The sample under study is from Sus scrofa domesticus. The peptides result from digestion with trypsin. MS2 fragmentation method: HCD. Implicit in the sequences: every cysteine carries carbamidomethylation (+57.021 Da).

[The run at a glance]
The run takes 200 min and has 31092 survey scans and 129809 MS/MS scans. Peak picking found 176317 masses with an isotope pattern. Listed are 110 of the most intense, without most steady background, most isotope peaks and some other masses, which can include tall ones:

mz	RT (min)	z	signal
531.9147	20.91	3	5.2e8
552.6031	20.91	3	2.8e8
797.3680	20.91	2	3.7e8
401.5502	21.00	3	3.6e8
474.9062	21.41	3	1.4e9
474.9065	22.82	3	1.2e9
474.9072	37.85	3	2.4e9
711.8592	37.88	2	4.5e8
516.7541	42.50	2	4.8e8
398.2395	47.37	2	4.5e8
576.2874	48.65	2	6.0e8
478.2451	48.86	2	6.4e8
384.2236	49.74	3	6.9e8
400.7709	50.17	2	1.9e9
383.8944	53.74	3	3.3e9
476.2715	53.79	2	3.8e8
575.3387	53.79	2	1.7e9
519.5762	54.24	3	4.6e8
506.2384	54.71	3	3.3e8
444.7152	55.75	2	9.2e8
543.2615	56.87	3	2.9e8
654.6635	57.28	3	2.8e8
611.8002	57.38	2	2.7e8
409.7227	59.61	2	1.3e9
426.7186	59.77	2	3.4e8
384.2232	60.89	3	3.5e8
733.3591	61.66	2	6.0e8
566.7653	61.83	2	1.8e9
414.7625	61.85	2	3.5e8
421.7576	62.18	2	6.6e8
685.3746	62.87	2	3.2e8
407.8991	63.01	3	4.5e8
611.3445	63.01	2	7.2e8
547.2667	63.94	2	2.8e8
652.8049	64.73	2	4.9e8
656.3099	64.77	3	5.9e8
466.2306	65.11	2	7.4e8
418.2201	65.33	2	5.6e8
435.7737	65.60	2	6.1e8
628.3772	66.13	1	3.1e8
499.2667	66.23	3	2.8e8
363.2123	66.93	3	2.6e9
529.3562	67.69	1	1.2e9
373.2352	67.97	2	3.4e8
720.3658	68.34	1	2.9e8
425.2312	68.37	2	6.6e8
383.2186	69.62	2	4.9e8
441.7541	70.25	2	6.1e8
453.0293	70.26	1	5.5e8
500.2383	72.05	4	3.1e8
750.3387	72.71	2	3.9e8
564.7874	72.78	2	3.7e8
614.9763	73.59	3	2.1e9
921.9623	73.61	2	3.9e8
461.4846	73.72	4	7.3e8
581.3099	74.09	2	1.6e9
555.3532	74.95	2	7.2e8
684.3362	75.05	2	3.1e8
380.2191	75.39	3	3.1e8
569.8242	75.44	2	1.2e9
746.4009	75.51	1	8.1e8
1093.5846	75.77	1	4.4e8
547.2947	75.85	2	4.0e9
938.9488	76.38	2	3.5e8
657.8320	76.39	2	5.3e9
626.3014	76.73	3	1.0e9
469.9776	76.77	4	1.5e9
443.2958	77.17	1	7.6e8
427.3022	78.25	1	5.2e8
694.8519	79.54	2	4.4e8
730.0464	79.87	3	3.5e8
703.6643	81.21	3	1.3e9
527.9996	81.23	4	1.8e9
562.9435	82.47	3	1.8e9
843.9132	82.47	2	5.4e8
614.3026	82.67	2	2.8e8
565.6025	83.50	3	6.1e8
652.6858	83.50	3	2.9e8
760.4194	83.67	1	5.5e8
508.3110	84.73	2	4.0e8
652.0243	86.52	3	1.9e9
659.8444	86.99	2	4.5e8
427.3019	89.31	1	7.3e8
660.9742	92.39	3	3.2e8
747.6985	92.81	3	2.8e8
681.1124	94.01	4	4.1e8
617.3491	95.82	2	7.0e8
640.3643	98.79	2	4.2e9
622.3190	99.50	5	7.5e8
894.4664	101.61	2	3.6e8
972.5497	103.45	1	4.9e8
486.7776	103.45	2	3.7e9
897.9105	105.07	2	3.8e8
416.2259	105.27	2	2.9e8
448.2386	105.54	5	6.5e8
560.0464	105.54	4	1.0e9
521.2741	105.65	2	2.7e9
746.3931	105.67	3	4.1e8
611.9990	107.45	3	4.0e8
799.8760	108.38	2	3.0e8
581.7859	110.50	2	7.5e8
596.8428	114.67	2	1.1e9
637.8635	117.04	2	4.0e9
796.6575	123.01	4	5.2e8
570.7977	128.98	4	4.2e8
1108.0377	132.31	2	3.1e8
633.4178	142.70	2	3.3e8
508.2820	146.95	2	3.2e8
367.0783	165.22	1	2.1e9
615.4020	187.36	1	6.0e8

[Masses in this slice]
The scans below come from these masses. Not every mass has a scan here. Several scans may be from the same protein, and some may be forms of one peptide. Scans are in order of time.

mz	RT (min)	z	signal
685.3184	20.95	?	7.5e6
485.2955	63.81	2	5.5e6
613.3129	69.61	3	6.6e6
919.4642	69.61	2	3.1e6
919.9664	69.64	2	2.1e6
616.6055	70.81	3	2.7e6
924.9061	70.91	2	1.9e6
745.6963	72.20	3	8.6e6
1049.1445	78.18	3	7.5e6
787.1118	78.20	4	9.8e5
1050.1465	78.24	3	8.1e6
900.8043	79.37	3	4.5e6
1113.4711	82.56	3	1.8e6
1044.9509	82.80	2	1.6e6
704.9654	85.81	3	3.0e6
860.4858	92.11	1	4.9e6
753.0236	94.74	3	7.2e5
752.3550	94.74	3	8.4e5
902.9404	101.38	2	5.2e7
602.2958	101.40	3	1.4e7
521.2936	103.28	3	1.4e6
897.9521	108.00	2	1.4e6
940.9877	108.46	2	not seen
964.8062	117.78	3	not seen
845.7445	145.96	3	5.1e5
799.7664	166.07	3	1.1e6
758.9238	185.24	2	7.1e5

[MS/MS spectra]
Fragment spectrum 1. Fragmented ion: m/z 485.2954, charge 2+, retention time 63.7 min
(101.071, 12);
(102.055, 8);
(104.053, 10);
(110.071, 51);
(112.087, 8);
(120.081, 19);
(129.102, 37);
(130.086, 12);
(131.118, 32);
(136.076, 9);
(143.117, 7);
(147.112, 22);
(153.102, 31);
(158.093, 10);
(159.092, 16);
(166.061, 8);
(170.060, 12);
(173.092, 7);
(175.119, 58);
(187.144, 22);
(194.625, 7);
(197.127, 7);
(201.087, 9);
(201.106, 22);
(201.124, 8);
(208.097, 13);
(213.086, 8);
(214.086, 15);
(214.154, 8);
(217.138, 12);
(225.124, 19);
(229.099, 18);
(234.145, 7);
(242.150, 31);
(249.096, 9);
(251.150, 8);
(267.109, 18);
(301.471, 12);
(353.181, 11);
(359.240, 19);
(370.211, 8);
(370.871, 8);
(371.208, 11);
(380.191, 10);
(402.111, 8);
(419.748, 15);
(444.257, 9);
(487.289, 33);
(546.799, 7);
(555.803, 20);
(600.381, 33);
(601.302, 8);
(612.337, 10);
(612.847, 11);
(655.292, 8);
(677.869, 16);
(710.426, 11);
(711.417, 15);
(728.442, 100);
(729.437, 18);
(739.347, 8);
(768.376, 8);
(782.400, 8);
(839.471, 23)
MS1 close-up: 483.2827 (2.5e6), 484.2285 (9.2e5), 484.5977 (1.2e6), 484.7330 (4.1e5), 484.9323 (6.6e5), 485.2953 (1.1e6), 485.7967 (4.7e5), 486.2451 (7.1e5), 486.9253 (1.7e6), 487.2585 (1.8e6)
Candidate peptides:
1. LQQLQALR (fairly high, 95%)
Protein: Aldehyde dehydrogenase family 3 member A2 (A0A8D1HL72)
Peak assignments: 175.12 is y1 | 359.24 is y3 | 600.38 is y5 | 728.44 is y6 | 242.15 is b2 | 370.21 is b3 | 158.09 is y1-NH3 | 711.42 is y6-NH3 | 839.47 is y7-NH3 | 225.12 is b2-NH3 | 353.18 is b3-NH3 | 214.15 is a2 | 101.07 is immonium Q | 112.09 is immonium R-NH3

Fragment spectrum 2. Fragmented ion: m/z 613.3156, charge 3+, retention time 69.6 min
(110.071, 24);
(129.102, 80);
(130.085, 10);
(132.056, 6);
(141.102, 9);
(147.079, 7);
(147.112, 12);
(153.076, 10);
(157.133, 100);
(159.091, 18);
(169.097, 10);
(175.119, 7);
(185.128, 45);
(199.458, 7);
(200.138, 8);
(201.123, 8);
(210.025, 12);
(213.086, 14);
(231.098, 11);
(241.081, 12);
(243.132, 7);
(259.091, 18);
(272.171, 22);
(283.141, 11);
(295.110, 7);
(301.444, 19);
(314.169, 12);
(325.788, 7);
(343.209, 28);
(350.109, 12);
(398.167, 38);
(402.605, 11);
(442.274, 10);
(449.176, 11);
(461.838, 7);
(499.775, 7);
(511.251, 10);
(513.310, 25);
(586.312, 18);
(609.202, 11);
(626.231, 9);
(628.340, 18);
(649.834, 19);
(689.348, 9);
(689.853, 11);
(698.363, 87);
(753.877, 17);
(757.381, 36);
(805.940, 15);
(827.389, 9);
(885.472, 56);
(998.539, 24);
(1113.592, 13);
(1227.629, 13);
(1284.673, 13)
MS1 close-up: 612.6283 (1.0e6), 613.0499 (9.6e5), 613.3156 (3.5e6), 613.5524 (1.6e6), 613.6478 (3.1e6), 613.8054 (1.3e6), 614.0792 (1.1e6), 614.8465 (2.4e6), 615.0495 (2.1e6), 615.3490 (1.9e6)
Candidate peptides:
1. ALEEPANDIKEDAVAPR (high, 99%)
Protein: Endothelial cell-selective adhesion molecule (A0A480DQ17)
Peak assignments: 175.12 is y1 | 272.17 is y2 | 343.21 is y3 | 442.27 is y4 | 513.31 is y5 | 628.34 is y6 | 757.38 is y7 | 885.47 is y8 | 1113.59 is y10 | 1227.63 is y11 | 649.83 is y12 2+ | 698.36 is y13 2+ | 185.13 is b2 | 314.17 is b3 | 689.35 is y13-H2O 2+ | 689.85 is y13-NH3 2+ | 753.88 is y14-H2O 2+ | 157.13 is a2 | 141.10 is int. PA-CO | 169.10 is int. PA | 231.10 is int. EE-CO | 241.08 is int. EE-H2O | 243.13 is int. LE | 259.09 is int. EE | 283.14 is int. PAN | 398.17 is int. PAND | 511.25 is int. PANDI

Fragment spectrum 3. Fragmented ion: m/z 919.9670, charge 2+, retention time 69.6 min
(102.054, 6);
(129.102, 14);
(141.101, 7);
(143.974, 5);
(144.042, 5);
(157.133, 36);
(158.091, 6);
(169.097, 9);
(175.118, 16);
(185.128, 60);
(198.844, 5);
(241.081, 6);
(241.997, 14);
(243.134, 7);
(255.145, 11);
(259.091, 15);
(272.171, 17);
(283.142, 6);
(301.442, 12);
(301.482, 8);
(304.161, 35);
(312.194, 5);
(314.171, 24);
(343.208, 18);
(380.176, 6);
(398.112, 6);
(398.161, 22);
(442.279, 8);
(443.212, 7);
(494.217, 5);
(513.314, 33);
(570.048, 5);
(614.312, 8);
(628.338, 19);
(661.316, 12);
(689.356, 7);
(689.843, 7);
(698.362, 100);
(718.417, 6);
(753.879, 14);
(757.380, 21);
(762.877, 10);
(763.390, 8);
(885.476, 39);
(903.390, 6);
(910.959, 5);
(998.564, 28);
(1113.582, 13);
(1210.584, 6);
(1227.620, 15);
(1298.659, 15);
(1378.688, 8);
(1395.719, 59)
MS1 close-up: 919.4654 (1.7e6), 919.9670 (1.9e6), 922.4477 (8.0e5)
Candidate peptides:
1. ALEEPANDIKEDAVAPR via the M+1 peak (high, 99%)
Protein: Endothelial cell-selective adhesion molecule (A0A480DQ17)
Peak assignments: 175.12 is y1 | 272.17 is y2 | 343.21 is y3 | 442.28 is y4 | 513.31 is y5 | 628.34 is y6 | 757.38 is y7 | 885.48 is y8 | 998.56 is y9 | 1113.58 is y10 | 1227.62 is y11 | 614.31 is y11 2+ | 1298.66 is y12 | 1395.72 is y13 | 698.36 is y13 2+ | 762.88 is y14 2+ | 185.13 is b2 | 314.17 is b3 | 443.21 is b4 | 1210.58 is b11 | 158.09 is y1-NH3 | 255.15 is y2-NH3 | 1378.69 is y13-NH3 | 689.36 is y13-H2O 2+ | 689.84 is y13-NH3 2+ | 753.88 is y14-H2O 2+ | 157.13 is a2 | 910.96 is parent-NH3 2+ | 141.10 is int. PA-CO | 169.10 is int. PA | 241.08 is int. EE-H2O | 243.13 is int. LE | 259.09 is int. EE | 102.05 is immonium E

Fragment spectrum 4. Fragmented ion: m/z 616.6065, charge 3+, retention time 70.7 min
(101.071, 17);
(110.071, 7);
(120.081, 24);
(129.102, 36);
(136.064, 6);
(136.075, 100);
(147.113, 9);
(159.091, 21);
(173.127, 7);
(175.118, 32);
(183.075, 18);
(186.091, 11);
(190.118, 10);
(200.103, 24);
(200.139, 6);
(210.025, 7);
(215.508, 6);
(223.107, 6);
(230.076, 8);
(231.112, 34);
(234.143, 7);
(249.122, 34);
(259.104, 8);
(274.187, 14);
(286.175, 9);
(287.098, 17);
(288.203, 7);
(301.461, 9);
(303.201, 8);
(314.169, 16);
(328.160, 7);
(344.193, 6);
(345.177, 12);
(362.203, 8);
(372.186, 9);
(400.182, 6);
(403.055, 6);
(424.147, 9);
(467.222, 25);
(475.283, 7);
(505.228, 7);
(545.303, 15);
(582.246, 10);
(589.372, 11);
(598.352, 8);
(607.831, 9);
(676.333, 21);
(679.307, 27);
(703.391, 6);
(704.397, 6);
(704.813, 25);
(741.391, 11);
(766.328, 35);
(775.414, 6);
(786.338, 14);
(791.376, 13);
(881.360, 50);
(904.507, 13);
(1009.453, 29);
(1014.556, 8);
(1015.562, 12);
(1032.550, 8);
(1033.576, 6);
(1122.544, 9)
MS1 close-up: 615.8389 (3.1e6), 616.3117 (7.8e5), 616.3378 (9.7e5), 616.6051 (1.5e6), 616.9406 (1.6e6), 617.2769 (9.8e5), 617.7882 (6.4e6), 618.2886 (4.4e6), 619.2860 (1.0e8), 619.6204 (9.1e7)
Candidate peptides:
1. EFYGDNIKDSPDYER (high, 99%)
Protein: Aldehyde dehydrogenase family 3 member A2 (A0A8D1HL72)
Peak assignments: 175.12 is y1 | 467.22 is y3 | 582.25 is y4 | 679.31 is y5 | 766.33 is y6 | 881.36 is y7 | 1009.45 is y8 | 505.23 is y8 2+ | 1122.54 is y9 | 704.81 is y12 2+ | 786.34 is y13 2+ | 259.10 is b2-H2O | 249.12 is a2 | 230.08 is int. DN | 287.10 is int. GDN | 400.18 is int. GDNI | 120.08 is immonium F | 136.08 is immonium Y

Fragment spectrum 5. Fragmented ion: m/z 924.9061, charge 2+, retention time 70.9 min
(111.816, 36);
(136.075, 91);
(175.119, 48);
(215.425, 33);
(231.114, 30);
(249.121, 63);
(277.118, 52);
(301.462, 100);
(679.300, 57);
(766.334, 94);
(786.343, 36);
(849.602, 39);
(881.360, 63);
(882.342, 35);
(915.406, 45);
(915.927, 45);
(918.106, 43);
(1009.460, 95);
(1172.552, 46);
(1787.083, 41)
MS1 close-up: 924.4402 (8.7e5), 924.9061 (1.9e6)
Candidate peptides:
1. EFYGDNIKDSPDYER via the M+1 peak (fairly high, 90%)
Protein: Aldehyde dehydrogenase family 3 member A2 (A0A8D1HL72)
Peak assignments: 175.12 is y1 | 679.30 is y5 | 766.33 is y6 | 881.36 is y7 | 1009.46 is y8 | 786.34 is y13 2+ | 277.12 is b2 | 249.12 is a2 | 915.41 is parent-H2O 2+ | 136.08 is immonium Y

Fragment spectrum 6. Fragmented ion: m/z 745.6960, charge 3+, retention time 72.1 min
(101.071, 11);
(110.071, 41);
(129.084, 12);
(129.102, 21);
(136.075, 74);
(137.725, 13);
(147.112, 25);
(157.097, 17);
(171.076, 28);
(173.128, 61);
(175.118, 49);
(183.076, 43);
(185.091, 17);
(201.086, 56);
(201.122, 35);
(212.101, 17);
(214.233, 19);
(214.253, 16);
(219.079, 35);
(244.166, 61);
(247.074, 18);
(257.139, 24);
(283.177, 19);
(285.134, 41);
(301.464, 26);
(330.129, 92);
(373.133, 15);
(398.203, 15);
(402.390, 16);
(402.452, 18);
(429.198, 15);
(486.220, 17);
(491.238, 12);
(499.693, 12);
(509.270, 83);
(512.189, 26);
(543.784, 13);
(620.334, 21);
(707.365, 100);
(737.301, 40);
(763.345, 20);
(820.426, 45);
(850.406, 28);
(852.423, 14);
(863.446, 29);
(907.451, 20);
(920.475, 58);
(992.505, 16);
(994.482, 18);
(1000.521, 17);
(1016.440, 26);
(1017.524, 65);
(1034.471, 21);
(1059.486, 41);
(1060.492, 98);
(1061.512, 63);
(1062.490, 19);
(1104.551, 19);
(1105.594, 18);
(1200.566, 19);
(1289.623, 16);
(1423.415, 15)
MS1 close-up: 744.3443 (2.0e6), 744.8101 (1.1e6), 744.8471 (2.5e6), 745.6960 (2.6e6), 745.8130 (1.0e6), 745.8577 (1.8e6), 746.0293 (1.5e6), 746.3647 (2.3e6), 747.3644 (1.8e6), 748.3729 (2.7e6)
Candidate peptides:
1. MDGAHPQPISPSPGGVSSSALSR (high, 99%)
Protein: Endothelial cell-selective adhesion molecule (A0A480DQ17)
Peak assignments: 175.12 is y1 | 620.33 is y6 | 707.37 is y7 | 920.48 is y10 | 1017.52 is y11 | 509.27 is y11 2+ | 1104.55 is y12 | 247.07 is b2 | 512.19 is b5 | 737.30 is b7 | 1034.47 is b10 | 543.78 is y12-H2O 2+ | 219.08 is a2 | 212.10 is int. PGG | 398.20 is int. PGGVS | 101.07 is immonium Q | 110.07 is immonium H

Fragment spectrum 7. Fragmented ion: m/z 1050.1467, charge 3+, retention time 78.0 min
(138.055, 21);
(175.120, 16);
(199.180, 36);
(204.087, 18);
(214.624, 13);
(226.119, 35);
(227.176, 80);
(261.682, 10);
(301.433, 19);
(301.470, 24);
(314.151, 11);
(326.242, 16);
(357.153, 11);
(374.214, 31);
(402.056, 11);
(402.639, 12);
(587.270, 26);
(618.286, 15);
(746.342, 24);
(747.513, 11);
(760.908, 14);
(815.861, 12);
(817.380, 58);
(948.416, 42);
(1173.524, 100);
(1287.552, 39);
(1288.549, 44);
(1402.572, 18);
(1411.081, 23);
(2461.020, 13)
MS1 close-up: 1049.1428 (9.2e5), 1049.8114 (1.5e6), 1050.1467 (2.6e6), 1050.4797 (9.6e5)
Candidate peptides:
1. LLVSMCQGNRDENQNVN(deam)PQMAQEDAQR via the M+2 peak (low, 40%)
2. LLVSMCQGNRDENQNVNPQMAQEDAQR via the M+3 peak (very low, 15%)
3. LLVSMCQGNRDEN(deam)QNVNPQMAQEDAQR via the M+2 peak (very low, 10%)
4. LLVSMCQGN(deam)RDENQNVNPQMAQEDAQR via the M+2 peak (very low, 10%)
5. something unlisted (very low, 25%)
Deamidation and a 13C precursor both add about 1 Da.
Protein: Annexin (ANXA7, A0A8D1H0T0), if the peptide is right
Peak assignments (first sequence): 175.12 is y1 | 374.21 is y3 | 618.29 is y5 | 746.34 is y6 | 817.38 is y7 | 948.42 is y8 | 1173.52 is y10 | 587.27 is y10 2+ | 1288.55 is y11 | 1411.08 is y24 2+ | 227.18 is b2 | 326.24 is b3 | 1402.57 is y24-NH3 2+ | 199.18 is a2 | 226.12 is int. PQ | 357.15 is int. NQN

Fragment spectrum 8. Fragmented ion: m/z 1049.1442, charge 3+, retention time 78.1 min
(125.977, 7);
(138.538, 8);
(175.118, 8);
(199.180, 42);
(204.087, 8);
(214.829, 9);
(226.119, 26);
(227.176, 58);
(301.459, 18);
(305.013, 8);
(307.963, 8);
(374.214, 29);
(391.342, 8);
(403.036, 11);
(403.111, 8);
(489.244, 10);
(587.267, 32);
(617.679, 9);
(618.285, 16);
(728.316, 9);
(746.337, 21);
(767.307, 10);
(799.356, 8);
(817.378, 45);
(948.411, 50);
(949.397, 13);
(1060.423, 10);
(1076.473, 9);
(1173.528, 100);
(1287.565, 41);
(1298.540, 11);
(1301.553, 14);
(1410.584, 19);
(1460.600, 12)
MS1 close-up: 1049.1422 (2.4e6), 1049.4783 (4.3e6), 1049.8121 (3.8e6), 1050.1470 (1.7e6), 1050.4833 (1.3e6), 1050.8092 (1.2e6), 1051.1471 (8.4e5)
Candidate peptides:
1. LLVSMCQGNRDENQNVNPQMAQEDAQR (high, 99%)
Protein: Annexin (ANXA7, A0A8D1H0T0)
Peak assignments: 175.12 is y1 | 374.21 is y3 | 489.24 is y4 | 618.29 is y5 | 746.34 is y6 | 817.38 is y7 | 948.41 is y8 | 1076.47 is y9 | 1173.53 is y10 | 587.27 is y10 2+ | 1287.57 is y11 | 1301.55 is y22 2+ | 1410.58 is y24 2+ | 227.18 is b2 | 799.36 is y7-H2O | 199.18 is a2 | 226.12 is int. PQ

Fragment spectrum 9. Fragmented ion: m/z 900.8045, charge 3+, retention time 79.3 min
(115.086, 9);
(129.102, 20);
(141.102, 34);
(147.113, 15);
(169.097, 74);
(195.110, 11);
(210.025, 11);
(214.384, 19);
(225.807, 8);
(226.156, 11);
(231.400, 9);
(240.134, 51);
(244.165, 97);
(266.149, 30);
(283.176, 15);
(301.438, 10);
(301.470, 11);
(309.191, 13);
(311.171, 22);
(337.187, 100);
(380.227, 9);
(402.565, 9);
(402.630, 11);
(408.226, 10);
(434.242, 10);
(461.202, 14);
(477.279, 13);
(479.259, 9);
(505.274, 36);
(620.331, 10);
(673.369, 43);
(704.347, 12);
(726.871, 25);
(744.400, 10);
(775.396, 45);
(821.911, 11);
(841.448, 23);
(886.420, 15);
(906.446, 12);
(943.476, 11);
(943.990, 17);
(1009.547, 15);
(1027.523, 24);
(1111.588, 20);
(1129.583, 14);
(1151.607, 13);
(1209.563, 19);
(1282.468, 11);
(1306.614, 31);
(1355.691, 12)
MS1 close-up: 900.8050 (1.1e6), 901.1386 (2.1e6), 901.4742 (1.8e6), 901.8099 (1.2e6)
Candidate peptides:
1. AAPAPAPAPAPAPAPPPEPAKEPTFDPK (fairly high, 90%)
Protein: Myosin light chain 4 (MYL4, F1RRT2)
Peak assignments: 147.11 is y1 | 244.17 is y2 | 1129.58 is y10 | 1355.69 is y12 | 726.87 is y13 2+ | 775.40 is y14 2+ | 943.48 is y18 2+ | 1027.52 is y20 2+ | 1111.59 is y22 2+ | 240.13 is b3 | 311.17 is b4 | 408.23 is b5 | 479.26 is b6 | 744.40 is b9 | 1151.61 is b14 | 129.10 is y1-H2O | 226.16 is y2-H2O | 115.09 is a2 | 283.18 is a4 | 380.23 is a5 | 266.15 is int. PAP | 337.19 is int. APAP | 434.24 is int. PAPAP | 461.20 is int. PTFD | 505.27 is int. PAPAPA

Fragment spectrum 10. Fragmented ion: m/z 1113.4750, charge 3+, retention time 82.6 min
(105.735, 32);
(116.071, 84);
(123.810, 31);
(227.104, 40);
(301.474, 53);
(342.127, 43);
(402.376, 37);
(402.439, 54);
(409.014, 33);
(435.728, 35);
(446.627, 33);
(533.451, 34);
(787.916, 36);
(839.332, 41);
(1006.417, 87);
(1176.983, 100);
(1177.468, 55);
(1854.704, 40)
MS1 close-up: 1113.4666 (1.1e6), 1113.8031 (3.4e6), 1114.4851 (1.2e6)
Candidate peptides: not identified

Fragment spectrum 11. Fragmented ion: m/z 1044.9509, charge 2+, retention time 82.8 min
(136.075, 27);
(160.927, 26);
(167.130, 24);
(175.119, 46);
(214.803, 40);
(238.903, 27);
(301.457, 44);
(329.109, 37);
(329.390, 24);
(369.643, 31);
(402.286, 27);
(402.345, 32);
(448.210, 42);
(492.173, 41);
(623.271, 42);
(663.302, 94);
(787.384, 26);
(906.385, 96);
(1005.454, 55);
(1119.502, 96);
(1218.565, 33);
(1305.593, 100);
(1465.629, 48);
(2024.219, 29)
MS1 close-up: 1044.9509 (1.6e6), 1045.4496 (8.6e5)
Candidate peptides:
1. DSGSYLCSVNVQDSQGTDR via the M+1 peak (high, 99%)
Protein: Endothelial cell-selective adhesion molecule (A0A480DQ17)
Peak assignments: 175.12 is y1 | 448.21 is y4 | 663.30 is y6 | 906.39 is y8 | 1005.45 is y9 | 1119.50 is y10 | 1218.57 is y11 | 1305.59 is y12 | 1465.63 is y13 | 623.27 is b6 | 329.11 is b4-H2O | 492.17 is b5-H2O | 136.08 is immonium Y

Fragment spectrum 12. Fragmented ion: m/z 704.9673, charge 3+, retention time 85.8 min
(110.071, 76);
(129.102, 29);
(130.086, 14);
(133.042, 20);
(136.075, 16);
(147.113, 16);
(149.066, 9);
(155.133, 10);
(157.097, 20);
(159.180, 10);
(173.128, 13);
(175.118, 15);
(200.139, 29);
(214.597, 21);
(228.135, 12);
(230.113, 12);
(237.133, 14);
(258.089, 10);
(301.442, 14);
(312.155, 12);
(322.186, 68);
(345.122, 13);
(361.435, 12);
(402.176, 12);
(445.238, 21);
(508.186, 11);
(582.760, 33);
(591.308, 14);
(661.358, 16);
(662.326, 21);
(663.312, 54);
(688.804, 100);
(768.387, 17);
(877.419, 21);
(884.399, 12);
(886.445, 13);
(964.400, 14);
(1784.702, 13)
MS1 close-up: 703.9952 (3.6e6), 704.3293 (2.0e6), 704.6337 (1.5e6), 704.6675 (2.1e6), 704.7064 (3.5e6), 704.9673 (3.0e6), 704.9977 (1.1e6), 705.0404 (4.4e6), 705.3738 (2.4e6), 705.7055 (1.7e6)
Candidate peptides:
1. SPCYIDPDCDLDVACRR via the M+1 peak (high, 99%)
Protein: Aldehyde dehydrogenase family 3 member A2 (A0A8D1HL72)
Peak assignments: 175.12 is y1 | 661.36 is y5 | 445.24 is y7 2+ | 582.76 is y9 2+ | 688.80 is y11 2+ | 884.40 is y14 2+ | 964.40 is y15 2+ | 345.12 is b3 | 508.19 is b4 | 157.10 is a2 | 133.04 is immonium C(cam) | 136.08 is immonium Y

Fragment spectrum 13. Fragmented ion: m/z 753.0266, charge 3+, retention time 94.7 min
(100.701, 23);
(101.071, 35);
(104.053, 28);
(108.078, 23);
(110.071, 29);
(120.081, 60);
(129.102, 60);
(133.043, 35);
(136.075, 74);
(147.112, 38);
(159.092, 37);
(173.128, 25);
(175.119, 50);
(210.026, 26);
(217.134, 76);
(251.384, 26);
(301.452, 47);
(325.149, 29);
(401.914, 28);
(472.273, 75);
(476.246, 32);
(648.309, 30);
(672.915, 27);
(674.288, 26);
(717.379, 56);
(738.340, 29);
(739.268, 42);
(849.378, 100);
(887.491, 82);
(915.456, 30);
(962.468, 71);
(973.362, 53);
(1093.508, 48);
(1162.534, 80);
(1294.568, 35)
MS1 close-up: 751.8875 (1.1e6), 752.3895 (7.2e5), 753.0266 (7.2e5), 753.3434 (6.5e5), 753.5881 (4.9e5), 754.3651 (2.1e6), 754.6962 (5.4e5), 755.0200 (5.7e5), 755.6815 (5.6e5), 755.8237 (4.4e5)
Candidate peptides:
1. RQAYESNLMCDGLQLEATR via the M+2 peak (fairly high, 90%)
Protein: Anoctamin (A0A4X1TVS5)
Peak assignments: 175.12 is y1 | 476.25 is y4 | 717.38 is y6 | 887.49 is y8 | 648.31 is b5 | 849.38 is b7 | 962.47 is b8 | 1093.51 is b9 | 101.07 is immonium Q | 104.05 is immonium M | 133.04 is immonium C(cam) | 136.08 is immonium Y

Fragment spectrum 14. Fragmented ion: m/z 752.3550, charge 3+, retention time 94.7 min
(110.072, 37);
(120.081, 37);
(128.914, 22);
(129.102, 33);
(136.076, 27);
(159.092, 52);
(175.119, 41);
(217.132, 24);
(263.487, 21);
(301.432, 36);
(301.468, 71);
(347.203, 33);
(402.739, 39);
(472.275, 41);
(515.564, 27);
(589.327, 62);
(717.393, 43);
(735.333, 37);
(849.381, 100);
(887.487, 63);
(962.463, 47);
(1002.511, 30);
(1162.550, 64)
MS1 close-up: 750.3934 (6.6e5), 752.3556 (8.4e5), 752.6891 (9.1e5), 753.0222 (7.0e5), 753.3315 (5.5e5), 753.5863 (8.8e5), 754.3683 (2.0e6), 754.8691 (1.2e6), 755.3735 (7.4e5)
Candidate peptides:
1. RQAYESNLMCDGLQLEATR (high, 99%)
Protein: Anoctamin (A0A4X1TVS5)
Peak assignments: 175.12 is y1 | 347.20 is y3 | 589.33 is y5 | 717.39 is y6 | 887.49 is y8 | 1002.51 is y9 | 1162.55 is y10 | 735.33 is b6 | 849.38 is b7 | 962.46 is b8 | 136.08 is immonium Y

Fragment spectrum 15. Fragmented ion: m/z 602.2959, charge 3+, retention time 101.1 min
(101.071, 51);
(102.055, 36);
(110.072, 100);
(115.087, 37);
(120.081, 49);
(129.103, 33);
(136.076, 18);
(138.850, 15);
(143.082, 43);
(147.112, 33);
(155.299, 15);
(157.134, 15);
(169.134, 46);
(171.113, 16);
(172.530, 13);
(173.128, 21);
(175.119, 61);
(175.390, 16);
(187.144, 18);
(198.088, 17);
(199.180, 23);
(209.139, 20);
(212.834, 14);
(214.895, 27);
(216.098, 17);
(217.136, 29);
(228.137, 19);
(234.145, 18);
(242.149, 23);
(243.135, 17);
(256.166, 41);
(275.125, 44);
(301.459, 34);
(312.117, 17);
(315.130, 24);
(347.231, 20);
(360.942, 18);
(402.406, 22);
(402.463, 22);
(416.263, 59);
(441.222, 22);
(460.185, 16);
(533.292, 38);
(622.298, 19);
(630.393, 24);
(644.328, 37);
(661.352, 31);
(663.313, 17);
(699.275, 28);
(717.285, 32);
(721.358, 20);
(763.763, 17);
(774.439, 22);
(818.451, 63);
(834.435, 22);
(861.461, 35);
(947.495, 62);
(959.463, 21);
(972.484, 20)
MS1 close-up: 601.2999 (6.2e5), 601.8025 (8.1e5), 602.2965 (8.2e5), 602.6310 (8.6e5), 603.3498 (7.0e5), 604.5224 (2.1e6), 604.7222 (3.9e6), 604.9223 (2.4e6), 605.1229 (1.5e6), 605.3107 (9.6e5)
Candidate peptides:
1. QAEMEGAVQSIQGELSK (high, 99%)
Protein: Caveolae associated protein 1 (A0A8D1CV09)
Peak assignments: 147.11 is y1 | 234.15 is y2 | 347.23 is y3 | 533.29 is y5 | 661.35 is y6 | 774.44 is y7 | 861.46 is y8 | 460.19 is b4 | 717.29 is b7 | 129.10 is y1-H2O | 644.33 is y6-NH3 | 312.12 is b3-NH3 | 699.28 is b7-H2O | 101.07 is a1 | 315.13 is int. QGE | 102.06 is immonium E

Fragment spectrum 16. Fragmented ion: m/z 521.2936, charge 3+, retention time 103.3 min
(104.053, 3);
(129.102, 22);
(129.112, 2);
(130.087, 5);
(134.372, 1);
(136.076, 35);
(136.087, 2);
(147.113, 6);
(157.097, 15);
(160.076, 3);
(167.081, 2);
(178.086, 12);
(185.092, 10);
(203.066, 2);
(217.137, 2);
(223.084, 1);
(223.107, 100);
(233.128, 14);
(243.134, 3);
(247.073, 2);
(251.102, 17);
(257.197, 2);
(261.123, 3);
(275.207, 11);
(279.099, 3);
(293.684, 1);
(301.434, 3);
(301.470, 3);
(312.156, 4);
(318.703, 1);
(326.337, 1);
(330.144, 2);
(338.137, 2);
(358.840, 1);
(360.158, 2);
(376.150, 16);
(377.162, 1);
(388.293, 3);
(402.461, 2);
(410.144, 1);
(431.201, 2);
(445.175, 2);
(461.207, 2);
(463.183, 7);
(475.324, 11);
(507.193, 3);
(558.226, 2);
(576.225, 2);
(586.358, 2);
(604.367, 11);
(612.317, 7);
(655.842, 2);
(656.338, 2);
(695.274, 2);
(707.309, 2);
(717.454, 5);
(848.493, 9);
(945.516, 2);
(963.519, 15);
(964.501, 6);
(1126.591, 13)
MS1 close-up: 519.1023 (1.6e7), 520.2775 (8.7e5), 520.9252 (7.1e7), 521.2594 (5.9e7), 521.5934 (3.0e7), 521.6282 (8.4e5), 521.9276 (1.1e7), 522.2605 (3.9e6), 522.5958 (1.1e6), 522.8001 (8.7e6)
Candidate peptides:
1. VKQMVEEIESLKK via the M+1 peak (fairly high, 90%)
Protein: Myocardial zonula adherens protein (A0A8D1GXS3)
Peak assignments: 147.11 is y1 | 275.21 is y2 | 388.29 is y3 | 475.32 is y4 | 604.37 is y5 | 717.45 is y6 | 129.10 is y1-H2O | 130.09 is y1-NH3 | 257.20 is y2-H2O | 586.36 is y5-H2O | 293.68 is y5-H2O 2+ | 104.05 is immonium M

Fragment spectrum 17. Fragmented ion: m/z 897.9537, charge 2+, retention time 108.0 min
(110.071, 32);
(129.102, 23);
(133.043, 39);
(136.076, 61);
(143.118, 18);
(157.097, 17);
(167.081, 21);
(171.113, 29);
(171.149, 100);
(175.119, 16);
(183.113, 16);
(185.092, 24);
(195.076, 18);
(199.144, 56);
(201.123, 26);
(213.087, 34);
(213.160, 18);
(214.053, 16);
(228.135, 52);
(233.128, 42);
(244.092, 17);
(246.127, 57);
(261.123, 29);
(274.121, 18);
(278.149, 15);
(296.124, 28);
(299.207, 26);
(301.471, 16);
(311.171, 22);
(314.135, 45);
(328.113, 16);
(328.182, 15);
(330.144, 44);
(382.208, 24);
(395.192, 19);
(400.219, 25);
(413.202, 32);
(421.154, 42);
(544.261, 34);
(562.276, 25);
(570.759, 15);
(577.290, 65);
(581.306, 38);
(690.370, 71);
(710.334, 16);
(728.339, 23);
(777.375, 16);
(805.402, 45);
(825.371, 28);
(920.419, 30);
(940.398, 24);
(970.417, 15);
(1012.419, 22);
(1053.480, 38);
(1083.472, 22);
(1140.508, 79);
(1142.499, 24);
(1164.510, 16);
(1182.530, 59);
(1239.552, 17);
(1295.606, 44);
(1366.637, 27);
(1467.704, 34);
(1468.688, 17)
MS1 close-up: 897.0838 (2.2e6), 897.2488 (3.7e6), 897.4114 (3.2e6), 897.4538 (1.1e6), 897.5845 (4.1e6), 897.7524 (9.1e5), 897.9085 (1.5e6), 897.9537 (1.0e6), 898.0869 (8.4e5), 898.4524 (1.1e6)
Candidate peptides:
1. VAGVTAIELDEDTGTFR via the M+1 peak (high, 99%)
Protein: RNA-binding protein FXR1 (FXR1, A0A8D1A521)
Peak assignments: 175.12 is y1 | 581.31 is y5 | 825.37 is y7 | 940.40 is y8 | 1053.48 is y9 | 1182.53 is y10 | 1295.61 is y11 | 1366.64 is y12 | 1467.70 is y13 | 171.11 is b2 | 228.14 is b3 | 1164.51 is y10-H2O | 143.12 is a2

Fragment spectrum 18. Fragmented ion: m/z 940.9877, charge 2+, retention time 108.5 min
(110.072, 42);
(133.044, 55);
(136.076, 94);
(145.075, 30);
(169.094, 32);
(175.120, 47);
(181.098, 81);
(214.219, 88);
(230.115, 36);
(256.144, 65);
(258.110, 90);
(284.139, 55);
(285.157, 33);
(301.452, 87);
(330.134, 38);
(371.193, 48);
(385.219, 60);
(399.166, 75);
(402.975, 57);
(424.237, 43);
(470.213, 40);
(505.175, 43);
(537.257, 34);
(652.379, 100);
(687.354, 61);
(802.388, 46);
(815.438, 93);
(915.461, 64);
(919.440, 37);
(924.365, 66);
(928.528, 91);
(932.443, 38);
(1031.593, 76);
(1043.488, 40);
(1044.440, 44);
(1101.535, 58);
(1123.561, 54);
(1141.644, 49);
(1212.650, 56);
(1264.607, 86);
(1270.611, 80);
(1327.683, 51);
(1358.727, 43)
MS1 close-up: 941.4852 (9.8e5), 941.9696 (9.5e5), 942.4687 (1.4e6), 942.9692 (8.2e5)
Candidate peptides:
1. VGNPWDANVLYGPLHTK (fairly high, 90%)
Protein: Alpha-aminoadipic semialdehyde dehydrogenase (A0A481AQ46)
Peak assignments: 385.22 is y3 | 652.38 is y6 | 815.44 is y7 | 928.53 is y8 | 1141.64 is y10 | 1212.65 is y11 | 1327.68 is y12 | 285.16 is int. ANV | 399.17 is int. PWD | 110.07 is immonium H | 136.08 is immonium Y

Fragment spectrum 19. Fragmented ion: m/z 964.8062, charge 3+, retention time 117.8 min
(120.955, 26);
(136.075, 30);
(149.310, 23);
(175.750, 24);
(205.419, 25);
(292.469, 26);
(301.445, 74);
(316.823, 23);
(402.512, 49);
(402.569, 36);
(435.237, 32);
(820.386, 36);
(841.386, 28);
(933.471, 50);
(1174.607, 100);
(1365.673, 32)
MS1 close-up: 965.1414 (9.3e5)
Candidate peptides:
1. SLGCDRPINYNAEQVGAILQQEYPR via the M+1 peak (low, 45%)
2. SLGCDRPINYN(deam)AEQVGAILQQEYPR (very low, 5%)
3. something unlisted (low, 50%)
Deamidation and a 13C precursor both add about 1 Da.
Protein: 15-oxoprostaglandin 13-reductase (PTGR3, A0A287A6F5), if the peptide is right
Peak assignments (first sequence): 435.24 is y3 | 820.39 is y6 | 933.47 is y7 | 1174.61 is y10 | 136.08 is immonium Y

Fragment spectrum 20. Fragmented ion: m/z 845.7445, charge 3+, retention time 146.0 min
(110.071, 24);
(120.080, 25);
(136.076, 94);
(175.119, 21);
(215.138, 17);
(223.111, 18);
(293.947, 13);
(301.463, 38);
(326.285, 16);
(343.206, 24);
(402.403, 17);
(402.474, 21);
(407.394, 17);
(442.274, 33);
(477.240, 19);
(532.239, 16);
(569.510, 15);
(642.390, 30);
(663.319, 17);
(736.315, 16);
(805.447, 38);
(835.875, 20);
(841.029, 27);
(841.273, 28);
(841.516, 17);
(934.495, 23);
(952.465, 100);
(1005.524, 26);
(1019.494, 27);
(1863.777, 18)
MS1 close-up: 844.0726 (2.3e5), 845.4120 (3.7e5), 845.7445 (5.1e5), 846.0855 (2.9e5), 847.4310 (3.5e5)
Candidate peptides:
1. YSVGQ(deam)AVAYMAPGSFAEYTVVPAR (medium, 65%)
2. YSVGQAVAYMAPGSFAEYTVVPAR via the M+1 peak (very low, 25%)
Deamidation and a 13C precursor both add about 1 Da.
Protein: 15-oxoprostaglandin 13-reductase (PTGR3, A0A287A6F5)
Peak assignments (first sequence): 175.12 is y1 | 343.21 is y3 | 442.27 is y4 | 642.39 is y6 | 805.45 is y7 | 934.50 is y8 | 1005.52 is y9 | 223.11 is a2 | 120.08 is immonium F | 136.08 is immonium Y

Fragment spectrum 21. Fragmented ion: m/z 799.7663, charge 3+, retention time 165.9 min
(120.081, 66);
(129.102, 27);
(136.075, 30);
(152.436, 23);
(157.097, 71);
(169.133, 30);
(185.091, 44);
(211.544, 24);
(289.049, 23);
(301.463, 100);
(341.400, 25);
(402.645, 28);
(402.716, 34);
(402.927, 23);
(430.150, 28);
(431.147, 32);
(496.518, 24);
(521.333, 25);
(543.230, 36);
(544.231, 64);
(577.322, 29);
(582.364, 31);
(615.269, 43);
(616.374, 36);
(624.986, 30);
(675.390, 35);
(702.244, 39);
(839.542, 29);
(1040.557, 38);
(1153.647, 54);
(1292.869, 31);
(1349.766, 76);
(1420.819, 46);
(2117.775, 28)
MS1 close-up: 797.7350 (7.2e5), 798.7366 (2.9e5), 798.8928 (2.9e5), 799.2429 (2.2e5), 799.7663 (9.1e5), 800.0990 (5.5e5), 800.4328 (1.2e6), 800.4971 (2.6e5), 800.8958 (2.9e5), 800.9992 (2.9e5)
Candidate peptides:
1. SPPSSQVFFAPVLDAIHGSLSLK (low, 60%)
2. something unlisted (low, 40%)
Protein: Endothelial cell-selective adhesion molecule (A0A480DQ17), if the peptide is right
Peak assignments: 1040.56 is y10 | 1153.65 is y11 | 577.32 is y11 2+ | 1349.77 is y13 | 675.39 is y13 2+ | 1420.82 is y14 | 185.09 is b2 | 129.10 is y1-H2O | 157.10 is a2 | 120.08 is immonium F

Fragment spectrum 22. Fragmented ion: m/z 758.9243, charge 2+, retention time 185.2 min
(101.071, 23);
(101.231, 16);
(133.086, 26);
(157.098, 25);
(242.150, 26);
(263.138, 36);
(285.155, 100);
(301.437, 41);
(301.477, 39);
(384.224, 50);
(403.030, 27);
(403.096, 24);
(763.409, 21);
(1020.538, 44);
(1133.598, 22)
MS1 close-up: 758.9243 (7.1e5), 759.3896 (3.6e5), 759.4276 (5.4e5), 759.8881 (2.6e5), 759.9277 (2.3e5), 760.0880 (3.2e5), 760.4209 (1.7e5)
Candidate peptides:
1. (carb)-IQVLGSLVSLEMGK (low, 40%)
2. something unlisted (low, 60%)
Protein: Alpha-aminoadipic semialdehyde dehydrogenase (A0A481AQ46), if the peptide is right
Peak assignments: 763.41 is y7 | 1020.54 is y10 | 157.10 is b1 | 285.16 is b2 | 384.22 is b3 | 101.07 is immonium Q

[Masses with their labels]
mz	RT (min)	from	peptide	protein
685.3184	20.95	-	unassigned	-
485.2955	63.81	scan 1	LQQLQALR	Aldehyde dehydrogenase family 3 member A2 (A0A8D1HL72)
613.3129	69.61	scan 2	ALEEPANDIKEDAVAPR	Endothelial cell-selective adhesion molecule (A0A480DQ17)
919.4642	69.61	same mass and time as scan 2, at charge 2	ALEEPANDIKEDAVAPR	Endothelial cell-selective adhesion molecule (A0A480DQ17)
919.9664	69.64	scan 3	ALEEPANDIKEDAVAPR via the M+1 peak	Endothelial cell-selective adhesion molecule (A0A480DQ17)
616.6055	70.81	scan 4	EFYGDNIKDSPDYER	Aldehyde dehydrogenase family 3 member A2 (A0A8D1HL72)
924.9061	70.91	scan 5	EFYGDNIKDSPDYER via the M+1 peak	Aldehyde dehydrogenase family 3 member A2 (A0A8D1HL72)
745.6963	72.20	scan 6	MDGAHPQPISPSPGGVSSSALSR	Endothelial cell-selective adhesion molecule (A0A480DQ17)
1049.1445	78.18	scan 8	LLVSMCQGNRDENQNVNPQMAQEDAQR	ANXA7
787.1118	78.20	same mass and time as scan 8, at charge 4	LLVSMCQGNRDENQNVNPQMAQEDAQR	ANXA7
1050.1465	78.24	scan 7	LLVSMCQGNRDENQNVN(deam)PQMAQEDAQR via the M+2 peak (only a guess)	ANXA7, if the peptide is right
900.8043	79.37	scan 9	AAPAPAPAPAPAPAPPPEPAKEPTFDPK	MYL4
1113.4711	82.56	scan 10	unassigned	-
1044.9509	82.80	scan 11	DSGSYLCSVNVQDSQGTDR via the M+1 peak	Endothelial cell-selective adhesion molecule (A0A480DQ17)
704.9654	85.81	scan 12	SPCYIDPDCDLDVACRR via the M+1 peak	Aldehyde dehydrogenase family 3 member A2 (A0A8D1HL72)
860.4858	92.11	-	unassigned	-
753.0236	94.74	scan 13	RQAYESNLMCDGLQLEATR via the M+2 peak	Anoctamin (A0A4X1TVS5)
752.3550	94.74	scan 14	RQAYESNLMCDGLQLEATR	Anoctamin (A0A4X1TVS5)
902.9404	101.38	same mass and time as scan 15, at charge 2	QAEMEGAVQSIQGELSK	Caveolae associated protein 1 (A0A8D1CV09)
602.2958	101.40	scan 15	QAEMEGAVQSIQGELSK	Caveolae associated protein 1 (A0A8D1CV09)
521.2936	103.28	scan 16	VKQMVEEIESLKK via the M+1 peak	Myocardial zonula adherens protein (A0A8D1GXS3)
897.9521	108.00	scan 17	VAGVTAIELDEDTGTFR via the M+1 peak	FXR1
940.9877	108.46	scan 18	VGNPWDANVLYGPLHTK	Alpha-aminoadipic semialdehyde dehydrogenase (A0A481AQ46)
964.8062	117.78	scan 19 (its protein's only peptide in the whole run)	SLGCDRPINYNAEQVGAILQQEYPR via the M+1 peak (only a guess)	PTGR3, if the peptide is right (rests on one peptide)
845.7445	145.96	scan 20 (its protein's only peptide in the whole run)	YSVGQ(deam)AVAYMAPGSFAEYTVVPAR (uncertain)	PTGR3 (rests on one peptide)
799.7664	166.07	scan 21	SPPSSQVFFAPVLDAIHGSLSLK (uncertain)	Endothelial cell-selective adhesion molecule (A0A480DQ17), if the peptide is right
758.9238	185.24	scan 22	(carb)-IQVLGSLVSLEMGK (only a guess)	Alpha-aminoadipic semialdehyde dehydrogenase (A0A481AQ46), if the peptide is right

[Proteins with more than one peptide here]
- Scans 1, 4, 5 and 12: 3 peptides of Aldehyde dehydrogenase family 3 member A2 (A0A8D1HL72). These scans cover residues 101-108, 289-305 and 344-358 of its 578 residues.
- Scans 2, 3, 6 and 11: 3 peptides of Endothelial cell-selective adhesion molecule (A0A480DQ17). These scans cover residues 213-231, 370-386 and 443-465 of its 483 residues. Scan 21 may belong here too.